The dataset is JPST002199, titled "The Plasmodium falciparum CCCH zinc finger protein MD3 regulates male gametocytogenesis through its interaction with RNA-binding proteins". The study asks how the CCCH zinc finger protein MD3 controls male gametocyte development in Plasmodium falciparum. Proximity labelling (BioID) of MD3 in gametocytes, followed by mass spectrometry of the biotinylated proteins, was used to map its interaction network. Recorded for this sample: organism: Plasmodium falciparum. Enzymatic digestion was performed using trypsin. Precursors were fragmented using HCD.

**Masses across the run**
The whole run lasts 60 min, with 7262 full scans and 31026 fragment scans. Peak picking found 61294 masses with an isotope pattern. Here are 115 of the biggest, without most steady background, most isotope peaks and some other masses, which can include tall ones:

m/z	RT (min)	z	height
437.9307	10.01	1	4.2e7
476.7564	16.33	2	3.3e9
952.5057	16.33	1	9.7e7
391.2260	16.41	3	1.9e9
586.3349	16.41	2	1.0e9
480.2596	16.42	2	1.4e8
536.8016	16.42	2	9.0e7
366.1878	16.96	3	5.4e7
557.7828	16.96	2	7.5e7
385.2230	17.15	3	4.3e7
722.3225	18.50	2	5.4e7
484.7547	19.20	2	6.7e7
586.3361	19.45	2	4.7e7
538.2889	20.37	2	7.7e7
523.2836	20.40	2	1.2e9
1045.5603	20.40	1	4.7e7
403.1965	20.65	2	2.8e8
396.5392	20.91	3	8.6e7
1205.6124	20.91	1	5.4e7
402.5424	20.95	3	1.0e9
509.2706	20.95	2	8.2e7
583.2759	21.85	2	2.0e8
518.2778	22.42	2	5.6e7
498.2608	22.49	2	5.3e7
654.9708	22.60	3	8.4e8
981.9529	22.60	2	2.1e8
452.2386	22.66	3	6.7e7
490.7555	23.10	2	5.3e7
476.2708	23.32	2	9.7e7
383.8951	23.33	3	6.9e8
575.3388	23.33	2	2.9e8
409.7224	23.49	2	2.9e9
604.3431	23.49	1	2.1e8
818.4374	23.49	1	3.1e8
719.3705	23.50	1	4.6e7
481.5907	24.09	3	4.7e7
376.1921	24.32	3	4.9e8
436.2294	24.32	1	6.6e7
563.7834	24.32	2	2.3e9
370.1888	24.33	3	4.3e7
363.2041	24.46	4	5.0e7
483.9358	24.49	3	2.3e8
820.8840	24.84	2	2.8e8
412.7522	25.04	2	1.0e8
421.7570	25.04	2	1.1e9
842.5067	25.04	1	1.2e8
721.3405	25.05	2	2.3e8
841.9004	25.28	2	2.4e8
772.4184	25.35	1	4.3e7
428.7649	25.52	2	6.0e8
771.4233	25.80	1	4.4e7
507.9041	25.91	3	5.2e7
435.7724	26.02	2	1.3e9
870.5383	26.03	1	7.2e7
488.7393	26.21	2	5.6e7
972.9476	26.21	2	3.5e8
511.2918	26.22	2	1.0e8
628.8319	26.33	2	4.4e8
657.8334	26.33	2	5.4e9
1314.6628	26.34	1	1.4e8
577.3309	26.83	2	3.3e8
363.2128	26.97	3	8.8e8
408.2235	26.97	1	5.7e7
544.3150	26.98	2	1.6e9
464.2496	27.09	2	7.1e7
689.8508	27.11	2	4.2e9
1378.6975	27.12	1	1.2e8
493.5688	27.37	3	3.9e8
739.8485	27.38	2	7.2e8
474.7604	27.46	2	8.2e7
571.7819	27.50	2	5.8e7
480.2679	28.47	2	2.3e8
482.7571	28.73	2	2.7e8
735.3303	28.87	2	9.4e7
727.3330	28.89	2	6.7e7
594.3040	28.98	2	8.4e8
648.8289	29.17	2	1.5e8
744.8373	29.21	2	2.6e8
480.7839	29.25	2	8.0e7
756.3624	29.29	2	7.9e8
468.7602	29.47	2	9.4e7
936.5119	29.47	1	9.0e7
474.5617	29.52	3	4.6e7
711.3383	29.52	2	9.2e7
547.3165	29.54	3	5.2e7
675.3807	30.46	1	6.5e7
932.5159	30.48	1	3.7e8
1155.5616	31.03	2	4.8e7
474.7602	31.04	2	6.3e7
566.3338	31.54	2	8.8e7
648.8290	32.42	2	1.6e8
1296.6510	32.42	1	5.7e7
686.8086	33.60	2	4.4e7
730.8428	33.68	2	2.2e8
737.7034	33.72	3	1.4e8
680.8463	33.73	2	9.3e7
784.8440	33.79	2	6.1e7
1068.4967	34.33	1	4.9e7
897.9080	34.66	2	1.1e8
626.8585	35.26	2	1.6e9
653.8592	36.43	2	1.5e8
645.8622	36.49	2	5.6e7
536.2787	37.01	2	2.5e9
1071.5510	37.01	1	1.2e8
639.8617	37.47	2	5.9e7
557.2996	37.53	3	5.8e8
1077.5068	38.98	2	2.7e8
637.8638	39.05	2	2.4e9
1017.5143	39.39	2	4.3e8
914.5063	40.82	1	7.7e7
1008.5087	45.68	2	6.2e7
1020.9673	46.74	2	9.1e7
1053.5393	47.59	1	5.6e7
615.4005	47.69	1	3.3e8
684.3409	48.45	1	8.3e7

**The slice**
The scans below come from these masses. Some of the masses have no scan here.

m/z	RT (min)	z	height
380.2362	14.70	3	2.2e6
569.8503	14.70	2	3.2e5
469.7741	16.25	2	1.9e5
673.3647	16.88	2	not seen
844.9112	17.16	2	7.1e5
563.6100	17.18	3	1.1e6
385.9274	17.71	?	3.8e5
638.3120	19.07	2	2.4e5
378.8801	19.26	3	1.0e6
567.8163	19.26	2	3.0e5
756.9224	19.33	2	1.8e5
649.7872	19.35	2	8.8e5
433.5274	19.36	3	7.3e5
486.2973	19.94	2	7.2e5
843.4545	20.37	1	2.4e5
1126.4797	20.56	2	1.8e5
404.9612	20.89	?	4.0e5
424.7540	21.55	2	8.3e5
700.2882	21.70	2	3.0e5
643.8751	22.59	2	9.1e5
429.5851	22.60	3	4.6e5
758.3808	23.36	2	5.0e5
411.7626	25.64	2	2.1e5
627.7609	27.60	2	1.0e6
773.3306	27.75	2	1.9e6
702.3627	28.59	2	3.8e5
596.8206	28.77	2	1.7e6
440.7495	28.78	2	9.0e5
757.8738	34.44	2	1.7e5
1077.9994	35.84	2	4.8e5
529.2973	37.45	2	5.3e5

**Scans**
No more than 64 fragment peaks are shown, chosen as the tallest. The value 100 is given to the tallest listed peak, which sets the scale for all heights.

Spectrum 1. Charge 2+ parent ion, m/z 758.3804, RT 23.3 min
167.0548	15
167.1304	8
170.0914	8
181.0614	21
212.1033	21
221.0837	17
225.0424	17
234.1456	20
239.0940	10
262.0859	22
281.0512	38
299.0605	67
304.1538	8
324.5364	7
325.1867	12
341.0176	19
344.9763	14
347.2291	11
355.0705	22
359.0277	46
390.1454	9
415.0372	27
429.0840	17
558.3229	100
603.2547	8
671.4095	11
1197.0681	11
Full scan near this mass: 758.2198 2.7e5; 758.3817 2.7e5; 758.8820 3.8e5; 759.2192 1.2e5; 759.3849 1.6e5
Peak identities: {"y2": 234.15, "b2": 262.09, "internal-NIP": 325.19, "y3": 347.23, "b3": 390.15, "y5": 558.32, "b5": 603.25, "y6": 671.41}
Peptide call: NM(ox)QNVQNIPNISK
P(correct): 99%
Competing matches: nothing close

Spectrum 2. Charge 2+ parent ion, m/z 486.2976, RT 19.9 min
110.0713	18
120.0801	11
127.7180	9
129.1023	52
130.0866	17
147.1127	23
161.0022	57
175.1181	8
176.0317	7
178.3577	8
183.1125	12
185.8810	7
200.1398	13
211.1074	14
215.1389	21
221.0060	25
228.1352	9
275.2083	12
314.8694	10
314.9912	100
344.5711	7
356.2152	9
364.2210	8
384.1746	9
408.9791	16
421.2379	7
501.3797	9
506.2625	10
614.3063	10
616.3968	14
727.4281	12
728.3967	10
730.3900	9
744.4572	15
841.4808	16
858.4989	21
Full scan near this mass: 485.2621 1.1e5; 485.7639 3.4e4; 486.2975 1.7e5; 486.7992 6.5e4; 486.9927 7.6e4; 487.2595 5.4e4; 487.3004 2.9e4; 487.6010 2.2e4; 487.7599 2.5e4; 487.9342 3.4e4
Peak identities: {"y1-H2O": 129.10, "y1-NH3": 130.09, "y1": 147.11, "a2": 200.14, "b2-NH3": 211.11, "b2": 228.14, "y2": 275.21, "y6-NH3++": 364.22, "y7-NH3++": 421.24, "y4": 501.38, "y5": 616.40, "y6-NH3": 727.43, "y6": 744.46, "y7-NH3": 841.48, "y7": 858.50}
Peptide call: LNQDLLKK
P(correct): 99%
Competing matches: nothing close

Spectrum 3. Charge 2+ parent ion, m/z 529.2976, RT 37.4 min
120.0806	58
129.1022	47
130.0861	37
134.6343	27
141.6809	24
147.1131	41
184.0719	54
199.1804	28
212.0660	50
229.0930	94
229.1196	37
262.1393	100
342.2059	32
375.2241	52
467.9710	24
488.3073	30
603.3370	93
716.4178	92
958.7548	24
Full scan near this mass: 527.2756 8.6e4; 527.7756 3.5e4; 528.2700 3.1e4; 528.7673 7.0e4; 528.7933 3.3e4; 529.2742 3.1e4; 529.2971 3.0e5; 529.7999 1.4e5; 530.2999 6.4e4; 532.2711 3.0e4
Peak identities: {"y1-H2O": 129.10, "y1-NH3": 130.09, "y1": 147.11, "b2-NH3": 212.07, "b2": 229.09, "internal-ID": 229.12, "y2": 262.14, "y3": 375.22, "y4": 488.31, "y5": 603.34, "y6": 716.42}
Peptide call: NNLIDILDK
P(correct): 99%
Competing matches: nothing close

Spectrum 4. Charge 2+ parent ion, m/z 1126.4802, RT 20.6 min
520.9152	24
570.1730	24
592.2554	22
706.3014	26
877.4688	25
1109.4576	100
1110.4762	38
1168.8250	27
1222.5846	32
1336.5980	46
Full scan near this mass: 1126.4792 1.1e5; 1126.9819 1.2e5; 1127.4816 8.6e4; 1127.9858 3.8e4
Peak identities: {"b5-H2O": 570.17, "y5": 592.26, "y6": 706.30, "y10": 1109.46, "y12": 1336.60}
Peptide call: EDDNNTNLNISNTTNDDNTK
P(correct): 60%
Competing matches: nothing close

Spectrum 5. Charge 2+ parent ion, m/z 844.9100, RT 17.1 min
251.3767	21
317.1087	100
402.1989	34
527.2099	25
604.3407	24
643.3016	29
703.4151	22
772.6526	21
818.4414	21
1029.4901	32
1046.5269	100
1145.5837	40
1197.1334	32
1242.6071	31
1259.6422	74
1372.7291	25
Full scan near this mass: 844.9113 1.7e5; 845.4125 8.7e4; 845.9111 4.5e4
Peak identities: {"b3": 317.11, "b5-NH3": 527.21, "y5": 604.34, "b6": 643.30, "y6": 703.42, "y7": 818.44, "y9-NH3": 1029.49, "y9": 1046.53, "y10": 1145.58, "y11-NH3": 1242.61, "y11": 1259.64, "y12": 1372.73}
Peptide call: SDNINVNNDVTNNKK
P(correct): 99%
Competing matches: nothing close

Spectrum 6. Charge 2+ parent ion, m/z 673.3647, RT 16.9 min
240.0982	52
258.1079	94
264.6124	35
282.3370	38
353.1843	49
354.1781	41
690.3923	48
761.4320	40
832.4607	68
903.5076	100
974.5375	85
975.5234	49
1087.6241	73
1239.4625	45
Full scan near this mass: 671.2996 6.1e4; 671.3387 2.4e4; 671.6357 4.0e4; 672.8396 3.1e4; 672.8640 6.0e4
Peak identities: {"b2-H2O": 240.10, "b2": 258.11, "b3-H2O": 353.18, "y7": 690.39, "y8": 761.43, "y9": 832.46, "y10": 903.51, "y11": 974.54, "y12": 1087.62}
Peptide call: EQIAAAAAASGRTK via the M+1 peak
P(correct): 90%
Competing matches: nothing close

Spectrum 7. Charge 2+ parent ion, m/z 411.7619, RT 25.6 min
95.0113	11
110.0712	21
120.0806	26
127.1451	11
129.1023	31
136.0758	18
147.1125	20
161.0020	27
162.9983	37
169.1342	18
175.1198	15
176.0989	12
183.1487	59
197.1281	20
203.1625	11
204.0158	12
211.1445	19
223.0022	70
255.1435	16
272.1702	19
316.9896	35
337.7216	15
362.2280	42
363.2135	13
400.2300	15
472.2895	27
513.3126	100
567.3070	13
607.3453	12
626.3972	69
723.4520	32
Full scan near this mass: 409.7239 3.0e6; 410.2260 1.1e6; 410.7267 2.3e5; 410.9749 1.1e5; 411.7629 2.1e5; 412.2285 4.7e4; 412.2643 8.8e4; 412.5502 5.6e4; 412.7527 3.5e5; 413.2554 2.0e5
Peak identities: {"a2": 169.13, "y1": 175.12, "internal-PI-CO": 183.15, "b2": 197.13, "internal-PI": 211.14, "y2-NH3": 255.14, "y2": 272.17, "y6++": 362.23, "y3": 400.23, "y4": 513.31, "y5": 626.40, "y6": 723.45}
Peptide call: VPILQPR
P(correct): 99%
Competing matches: nothing close

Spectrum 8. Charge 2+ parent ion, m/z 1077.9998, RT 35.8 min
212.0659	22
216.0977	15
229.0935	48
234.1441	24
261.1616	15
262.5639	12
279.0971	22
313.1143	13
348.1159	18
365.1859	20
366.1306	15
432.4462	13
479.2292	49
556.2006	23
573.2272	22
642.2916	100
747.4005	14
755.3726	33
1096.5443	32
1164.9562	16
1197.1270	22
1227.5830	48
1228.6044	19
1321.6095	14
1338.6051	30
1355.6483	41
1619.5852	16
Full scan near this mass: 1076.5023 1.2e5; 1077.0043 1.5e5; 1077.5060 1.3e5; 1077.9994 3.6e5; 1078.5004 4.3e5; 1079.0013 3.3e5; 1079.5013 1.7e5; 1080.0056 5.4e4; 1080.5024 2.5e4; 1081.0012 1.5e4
Peak identities: {"b2-NH3": 212.07, "internal-NT": 216.10, "b2": 229.09, "y2": 234.14, "b3-NH3": 313.11, "y3": 365.19, "y4": 479.23, "b5-NH3": 556.20, "b5": 573.23, "y5": 642.29, "y6": 755.37, "y9": 1096.54, "y10": 1227.58, "y11": 1355.65}
Peptide call: NNTNENIQMNNLIYNMSK
P(correct): 99%
Competing matches: nothing close

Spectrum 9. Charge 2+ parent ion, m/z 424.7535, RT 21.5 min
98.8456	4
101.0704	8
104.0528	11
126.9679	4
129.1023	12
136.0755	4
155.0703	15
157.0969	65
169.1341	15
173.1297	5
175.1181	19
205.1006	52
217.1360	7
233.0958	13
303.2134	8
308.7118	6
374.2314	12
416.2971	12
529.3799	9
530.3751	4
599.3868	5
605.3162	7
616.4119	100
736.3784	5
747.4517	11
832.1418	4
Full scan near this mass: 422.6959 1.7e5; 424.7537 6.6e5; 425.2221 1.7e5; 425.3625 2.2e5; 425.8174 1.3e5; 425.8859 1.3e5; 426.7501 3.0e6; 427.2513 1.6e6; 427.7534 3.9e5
Peak identities: {"imm. M": 104.05, "y1": 175.12, "a2": 205.10, "b2": 233.10, "y2": 303.21, "y5++": 308.71, "y6++": 374.23, "y3": 416.30, "y4": 529.38, "y5-NH3": 599.39, "y5": 616.41, "y6": 747.45}
Peptide call: TMSLLKR
P(correct): 99%
Competing matches: nothing close

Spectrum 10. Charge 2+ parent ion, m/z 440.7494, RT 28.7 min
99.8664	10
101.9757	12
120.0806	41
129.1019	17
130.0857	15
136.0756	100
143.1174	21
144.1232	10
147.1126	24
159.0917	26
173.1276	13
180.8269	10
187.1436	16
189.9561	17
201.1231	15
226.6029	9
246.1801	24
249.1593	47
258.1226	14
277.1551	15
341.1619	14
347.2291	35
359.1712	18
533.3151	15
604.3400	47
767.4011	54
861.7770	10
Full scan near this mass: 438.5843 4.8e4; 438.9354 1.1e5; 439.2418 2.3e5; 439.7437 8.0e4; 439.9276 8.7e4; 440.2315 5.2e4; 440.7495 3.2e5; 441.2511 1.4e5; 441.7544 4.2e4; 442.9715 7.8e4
Peak identities: {"y1-H2O": 129.10, "y1-NH3": 130.09, "imm. Y": 136.08, "y1": 147.11, "imm. W": 159.09, "internal-TV-CO": 173.13, "internal-TV": 201.12, "y2": 246.18, "a2": 249.16, "internal-AW": 258.12, "b2": 277.16, "internal-AWT-H2O": 341.16, "y3": 347.23, "internal-AWT": 359.17, "y4": 533.32, "y5": 604.34, "y6": 767.40}
Peptide call: IYAWTVK
P(correct): 99%
Competing matches: nothing close

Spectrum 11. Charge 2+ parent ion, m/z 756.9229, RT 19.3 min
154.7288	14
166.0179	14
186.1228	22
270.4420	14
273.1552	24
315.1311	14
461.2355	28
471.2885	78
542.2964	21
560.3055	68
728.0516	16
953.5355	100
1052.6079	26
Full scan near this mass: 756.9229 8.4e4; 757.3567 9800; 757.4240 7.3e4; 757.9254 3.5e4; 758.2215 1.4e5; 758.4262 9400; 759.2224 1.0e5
Peak identities: {"internal-GK": 186.12, "internal-SGK": 273.16, "b4-H2O": 315.13, "b5": 461.24, "y5": 471.29, "b6-H2O": 542.30, "b6": 560.31, "y10": 953.54, "y11": 1052.61}
Peptide call: TSSGKVPVNATPGAVK
P(correct): 60%
Competing matches: nothing close

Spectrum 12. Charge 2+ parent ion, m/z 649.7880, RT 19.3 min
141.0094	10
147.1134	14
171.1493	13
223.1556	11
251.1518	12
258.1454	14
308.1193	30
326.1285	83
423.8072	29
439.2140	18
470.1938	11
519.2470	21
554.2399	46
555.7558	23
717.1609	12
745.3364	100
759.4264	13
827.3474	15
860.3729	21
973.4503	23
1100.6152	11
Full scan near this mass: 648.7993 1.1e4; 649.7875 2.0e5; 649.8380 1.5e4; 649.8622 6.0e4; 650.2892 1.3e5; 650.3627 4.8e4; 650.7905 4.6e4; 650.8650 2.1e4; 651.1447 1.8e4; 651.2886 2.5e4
Peak identities: {"y1": 147.11, "internal-HL-CO": 223.16, "internal-HL": 251.15, "y2-H2O": 258.15, "b3-H2O": 308.12, "b3": 326.13, "b4": 439.21, "y4": 519.25, "b5": 554.24, "y9++": 555.76, "y6": 745.34, "y7": 860.37, "y8": 973.45}
Peptide call: GMHLDPEDQEK
P(correct): 99%
Competing matches: nothing close

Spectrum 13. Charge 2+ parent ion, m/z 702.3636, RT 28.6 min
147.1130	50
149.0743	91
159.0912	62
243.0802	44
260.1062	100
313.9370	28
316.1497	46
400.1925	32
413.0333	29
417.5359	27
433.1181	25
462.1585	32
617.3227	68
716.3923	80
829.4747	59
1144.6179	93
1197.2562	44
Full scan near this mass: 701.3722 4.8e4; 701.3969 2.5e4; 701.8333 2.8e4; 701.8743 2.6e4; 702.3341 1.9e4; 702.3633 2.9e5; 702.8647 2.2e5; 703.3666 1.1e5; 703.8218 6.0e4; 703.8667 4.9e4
Peak identities: {"y1": 147.11, "b2-NH3": 243.08, "b2": 260.11, "internal-SDI": 316.15, "b4": 462.16, "y5": 617.32, "y6": 716.39, "y7": 829.47, "y10": 1144.62}
Peptide call: MQSDIIVNQDLK
P(correct): 99%
Competing matches: nothing close

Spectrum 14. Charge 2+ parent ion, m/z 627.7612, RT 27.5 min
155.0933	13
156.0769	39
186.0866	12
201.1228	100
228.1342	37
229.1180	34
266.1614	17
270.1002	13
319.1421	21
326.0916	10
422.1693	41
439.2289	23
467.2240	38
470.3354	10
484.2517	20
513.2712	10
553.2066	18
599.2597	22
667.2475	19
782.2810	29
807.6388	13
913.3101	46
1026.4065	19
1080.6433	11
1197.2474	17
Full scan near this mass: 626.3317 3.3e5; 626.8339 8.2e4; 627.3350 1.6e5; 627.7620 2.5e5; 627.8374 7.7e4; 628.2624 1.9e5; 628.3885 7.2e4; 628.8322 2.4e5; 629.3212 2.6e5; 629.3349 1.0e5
Peak identities: {"a2": 201.12, "b2": 229.12, "y3": 422.17, "y4": 553.21, "y5": 667.25, "y6": 782.28, "y7": 913.31, "y8": 1026.41}
Peptide call: DIIMDNMC(cam)DK
P(correct): 99%
Competing matches: nothing close

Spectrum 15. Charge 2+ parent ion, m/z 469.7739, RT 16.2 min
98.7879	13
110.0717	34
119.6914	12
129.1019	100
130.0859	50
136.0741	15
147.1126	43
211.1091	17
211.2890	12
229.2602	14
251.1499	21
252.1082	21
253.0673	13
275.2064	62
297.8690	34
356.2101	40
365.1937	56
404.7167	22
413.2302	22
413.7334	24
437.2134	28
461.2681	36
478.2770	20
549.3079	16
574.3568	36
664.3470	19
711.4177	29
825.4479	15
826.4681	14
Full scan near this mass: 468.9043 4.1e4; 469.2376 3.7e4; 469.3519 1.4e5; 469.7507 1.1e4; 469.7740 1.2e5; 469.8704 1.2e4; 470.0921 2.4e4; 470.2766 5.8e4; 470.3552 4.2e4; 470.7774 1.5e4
Peak identities: {"imm. H": 110.07, "y1-H2O": 129.10, "y1-NH3": 130.09, "y1": 147.11, "b2-NH3": 211.11, "internal-HL": 251.15, "internal-NH": 252.11, "y2": 275.21, "y6++": 356.21, "b3": 365.19, "y7-NH3++": 404.72, "y7++": 413.23, "y7++ iso1": 413.73, "internal-HLAD": 437.21, "y4": 461.27, "b4": 478.28, "b5": 549.31, "y5": 574.36, "b6": 664.35, "y6": 711.42, "y7": 825.45}
Peptide call: INHLADKK
P(correct): 99%
Competing matches: nothing close

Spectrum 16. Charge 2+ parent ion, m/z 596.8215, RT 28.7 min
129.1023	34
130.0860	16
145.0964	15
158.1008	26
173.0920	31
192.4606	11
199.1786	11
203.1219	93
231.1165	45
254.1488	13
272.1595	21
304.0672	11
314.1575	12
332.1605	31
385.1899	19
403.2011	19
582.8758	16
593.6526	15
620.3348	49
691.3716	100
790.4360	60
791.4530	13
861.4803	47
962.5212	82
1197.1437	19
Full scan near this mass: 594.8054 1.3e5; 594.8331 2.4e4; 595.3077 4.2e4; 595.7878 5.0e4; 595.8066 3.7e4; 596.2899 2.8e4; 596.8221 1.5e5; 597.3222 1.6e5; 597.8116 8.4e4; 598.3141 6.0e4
Peak identities: {"internal-TA-CO": 145.10, "internal-TA": 173.09, "a2": 203.12, "b2": 231.12, "internal-VTA-H2O": 254.15, "internal-VTA": 272.16, "b3-H2O": 314.16, "b3": 332.16, "b4-H2O": 385.19, "b4": 403.20, "y6": 620.33, "y7": 691.37, "y8": 790.44, "y9": 861.48, "y10": 962.52}
Peptide call: MVTAVASALSSR
P(correct): 90%
Competing matches: nothing close

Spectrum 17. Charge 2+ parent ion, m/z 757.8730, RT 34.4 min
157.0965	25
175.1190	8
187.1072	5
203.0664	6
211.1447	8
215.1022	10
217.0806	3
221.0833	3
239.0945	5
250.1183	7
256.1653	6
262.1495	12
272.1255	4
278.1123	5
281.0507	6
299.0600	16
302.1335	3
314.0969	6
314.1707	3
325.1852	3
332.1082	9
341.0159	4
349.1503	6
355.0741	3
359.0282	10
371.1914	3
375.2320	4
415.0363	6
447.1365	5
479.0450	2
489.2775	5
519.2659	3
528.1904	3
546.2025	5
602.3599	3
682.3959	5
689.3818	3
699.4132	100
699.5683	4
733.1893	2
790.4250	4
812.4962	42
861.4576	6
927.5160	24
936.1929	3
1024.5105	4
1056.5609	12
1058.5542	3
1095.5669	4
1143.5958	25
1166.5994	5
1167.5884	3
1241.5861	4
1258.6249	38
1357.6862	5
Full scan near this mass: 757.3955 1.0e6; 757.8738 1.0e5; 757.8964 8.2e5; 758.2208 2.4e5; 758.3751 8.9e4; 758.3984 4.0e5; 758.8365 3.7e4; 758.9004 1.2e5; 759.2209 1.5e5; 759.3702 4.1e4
Peak identities: {"y1": 175.12, "a2": 250.12, "b2": 278.11, "b3": 349.15, "y4": 519.27, "y6": 689.38, "y7": 790.43, "y8": 861.46, "y9": 1024.51, "y10": 1095.57, "y11": 1166.60}
Peptide call: NYAAAYATGLLC(cam)AR
P(correct): 90%
Competing matches: nothing close

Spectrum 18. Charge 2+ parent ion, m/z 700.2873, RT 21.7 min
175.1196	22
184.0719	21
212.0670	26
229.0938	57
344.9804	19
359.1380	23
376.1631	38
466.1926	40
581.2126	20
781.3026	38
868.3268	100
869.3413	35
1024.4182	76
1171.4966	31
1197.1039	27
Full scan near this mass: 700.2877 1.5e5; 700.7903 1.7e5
Peak identities: {"y1": 175.12, "b2-NH3": 212.07, "b2": 229.09, "b3-NH3": 359.14, "b3": 376.16, "y3": 466.19, "y4": 581.21, "y6": 781.30, "y7": 868.33, "y8": 1024.42, "y9": 1171.50}
Peptide call: NNFRSAEDC(cam)MR
P(correct): 90%
Competing matches: nothing close

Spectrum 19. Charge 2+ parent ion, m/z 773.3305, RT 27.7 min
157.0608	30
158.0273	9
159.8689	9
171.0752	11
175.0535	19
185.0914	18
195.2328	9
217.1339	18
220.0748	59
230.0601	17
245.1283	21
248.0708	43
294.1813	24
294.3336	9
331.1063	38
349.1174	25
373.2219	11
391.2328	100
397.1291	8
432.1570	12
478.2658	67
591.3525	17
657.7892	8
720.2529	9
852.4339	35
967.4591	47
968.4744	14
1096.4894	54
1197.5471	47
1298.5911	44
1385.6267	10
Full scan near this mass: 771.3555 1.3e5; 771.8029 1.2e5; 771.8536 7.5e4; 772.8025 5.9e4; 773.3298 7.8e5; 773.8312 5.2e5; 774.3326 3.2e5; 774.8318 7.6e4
Peak identities: {"internal-SP": 185.09, "internal-PF-CO": 217.13, "a2": 220.07, "b2-H2O": 230.06, "internal-PF": 245.13, "b2": 248.07, "y2": 294.18, "b3-H2O": 331.11, "b3": 349.12, "y3-H2O": 373.22, "y3": 391.23, "b4-H2O": 432.16, "y4": 478.27, "y5": 591.35, "y7": 852.43, "y8": 967.46, "y9": 1096.49, "y10": 1197.55, "y11": 1298.59, "y12": 1385.63}
Peptide call: C(cam)STTEDC(cam)TLSPFK
P(correct): 99%
Competing matches: nothing close

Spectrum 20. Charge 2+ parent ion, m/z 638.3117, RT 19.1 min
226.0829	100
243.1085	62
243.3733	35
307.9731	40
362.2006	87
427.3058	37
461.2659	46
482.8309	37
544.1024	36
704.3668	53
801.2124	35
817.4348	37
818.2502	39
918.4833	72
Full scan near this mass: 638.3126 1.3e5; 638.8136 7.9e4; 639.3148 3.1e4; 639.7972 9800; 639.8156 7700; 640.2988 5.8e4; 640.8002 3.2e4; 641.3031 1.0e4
Peak identities: {"b2-NH3": 226.08, "b2": 243.11, "y3": 362.20, "y4": 461.27, "y6": 704.37, "y7": 817.43, "y8": 918.48}
Peptide call: NQDTLNEVTNK
P(correct): 99%
Competing matches: nothing close

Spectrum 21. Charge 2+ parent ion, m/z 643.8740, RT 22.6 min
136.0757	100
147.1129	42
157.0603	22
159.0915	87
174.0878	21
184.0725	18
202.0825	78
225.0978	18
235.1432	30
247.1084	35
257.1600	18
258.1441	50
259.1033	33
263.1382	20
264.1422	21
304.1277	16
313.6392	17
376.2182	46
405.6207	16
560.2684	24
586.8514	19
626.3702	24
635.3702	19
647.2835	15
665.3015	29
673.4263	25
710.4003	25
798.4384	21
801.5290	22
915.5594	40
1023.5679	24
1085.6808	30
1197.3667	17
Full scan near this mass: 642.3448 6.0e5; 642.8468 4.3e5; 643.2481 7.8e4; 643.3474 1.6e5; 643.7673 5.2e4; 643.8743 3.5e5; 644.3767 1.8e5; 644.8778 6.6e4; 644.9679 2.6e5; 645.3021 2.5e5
Peak identities: {"y1": 147.11, "a2": 174.09, "b2-H2O": 184.07, "b2": 202.08, "y2-H2O": 257.16, "y2-NH3": 258.14, "b3": 259.10, "y3": 376.22, "y11++": 586.85, "prec-NH3++": 635.37, "y6": 673.43, "b8": 798.44, "y7": 801.53, "y8": 915.56, "y10": 1085.68}
Peptide call: NSGLNKLAITQK
P(correct): 99%
Competing matches: nothing close

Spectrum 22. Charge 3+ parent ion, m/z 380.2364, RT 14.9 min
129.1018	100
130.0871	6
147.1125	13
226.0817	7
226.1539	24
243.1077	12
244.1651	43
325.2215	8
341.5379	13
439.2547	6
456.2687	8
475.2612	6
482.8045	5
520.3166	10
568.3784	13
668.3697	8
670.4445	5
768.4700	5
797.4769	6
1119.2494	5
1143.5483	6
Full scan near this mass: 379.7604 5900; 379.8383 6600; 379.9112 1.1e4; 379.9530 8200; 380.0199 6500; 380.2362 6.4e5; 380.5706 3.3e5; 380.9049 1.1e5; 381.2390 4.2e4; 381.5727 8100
Peak identities: {"y1-H2O": 129.10, "y1-NH3": 130.09, "y1": 147.11, "y2-H2O": 226.15, "y2": 244.17, "y3-H2O": 325.22, "y8++": 456.27, "y9++": 520.32, "y5": 568.38, "b6": 668.37, "y7": 797.48}
Peptide call: VKNQTPKVPK
P(correct): 99%
Competing matches: nothing close

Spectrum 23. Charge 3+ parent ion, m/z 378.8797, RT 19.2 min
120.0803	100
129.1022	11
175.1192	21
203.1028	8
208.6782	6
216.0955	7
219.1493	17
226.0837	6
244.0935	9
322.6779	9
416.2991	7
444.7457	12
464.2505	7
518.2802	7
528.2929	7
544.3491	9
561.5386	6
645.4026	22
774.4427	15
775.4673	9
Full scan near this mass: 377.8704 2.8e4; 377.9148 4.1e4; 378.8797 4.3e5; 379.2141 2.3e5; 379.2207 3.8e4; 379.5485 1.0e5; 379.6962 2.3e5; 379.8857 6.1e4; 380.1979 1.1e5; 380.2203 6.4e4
Peak identities: {"imm. F": 120.08, "y1": 175.12, "internal-NE-CO": 216.10, "a2": 219.15, "internal-NE": 244.09, "y3": 416.30, "y7++": 444.75, "y8++": 518.28, "y4": 544.35, "y5": 645.40, "y6": 774.44}
Peptide call: VFNETQLKR
P(correct): 99%
Competing matches: nothing close

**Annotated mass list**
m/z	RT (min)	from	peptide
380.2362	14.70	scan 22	VKNQTPKVPK
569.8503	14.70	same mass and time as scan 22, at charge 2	VKNQTPKVPK
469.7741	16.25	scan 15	INHLADKK
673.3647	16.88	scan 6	EQIAAAAAASGRTK via the M+1 peak
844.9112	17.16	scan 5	SDNINVNNDVTNNKK
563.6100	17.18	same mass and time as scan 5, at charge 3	SDNINVNNDVTNNKK
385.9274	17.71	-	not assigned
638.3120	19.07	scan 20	NQDTLNEVTNK
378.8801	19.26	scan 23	VFNETQLKR
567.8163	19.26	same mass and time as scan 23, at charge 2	VFNETQLKR
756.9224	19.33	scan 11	TSSGKVPVNATPGAVK (uncertain)
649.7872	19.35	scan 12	GMHLDPEDQEK
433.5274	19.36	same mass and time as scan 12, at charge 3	GMHLDPEDQEK
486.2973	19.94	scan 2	LNQDLLKK
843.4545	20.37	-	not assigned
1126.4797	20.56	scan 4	EDDNNTNLNISNTTNDDNTK (uncertain)
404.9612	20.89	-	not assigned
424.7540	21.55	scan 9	TMSLLKR
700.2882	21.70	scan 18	NNFRSAEDC(cam)MR
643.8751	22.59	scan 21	NSGLNKLAITQK
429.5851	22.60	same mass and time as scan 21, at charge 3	NSGLNKLAITQK
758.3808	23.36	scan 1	NM(ox)QNVQNIPNISK
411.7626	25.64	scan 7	VPILQPR
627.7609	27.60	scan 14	DIIMDNMC(cam)DK
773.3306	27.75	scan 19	C(cam)STTEDC(cam)TLSPFK
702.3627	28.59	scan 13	MQSDIIVNQDLK
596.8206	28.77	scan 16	MVTAVASALSSR
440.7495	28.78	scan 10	IYAWTVK
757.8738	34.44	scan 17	NYAAAYATGLLC(cam)AR
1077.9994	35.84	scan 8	NNTNENIQMNNLIYNMSK
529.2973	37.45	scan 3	NNLIDILDK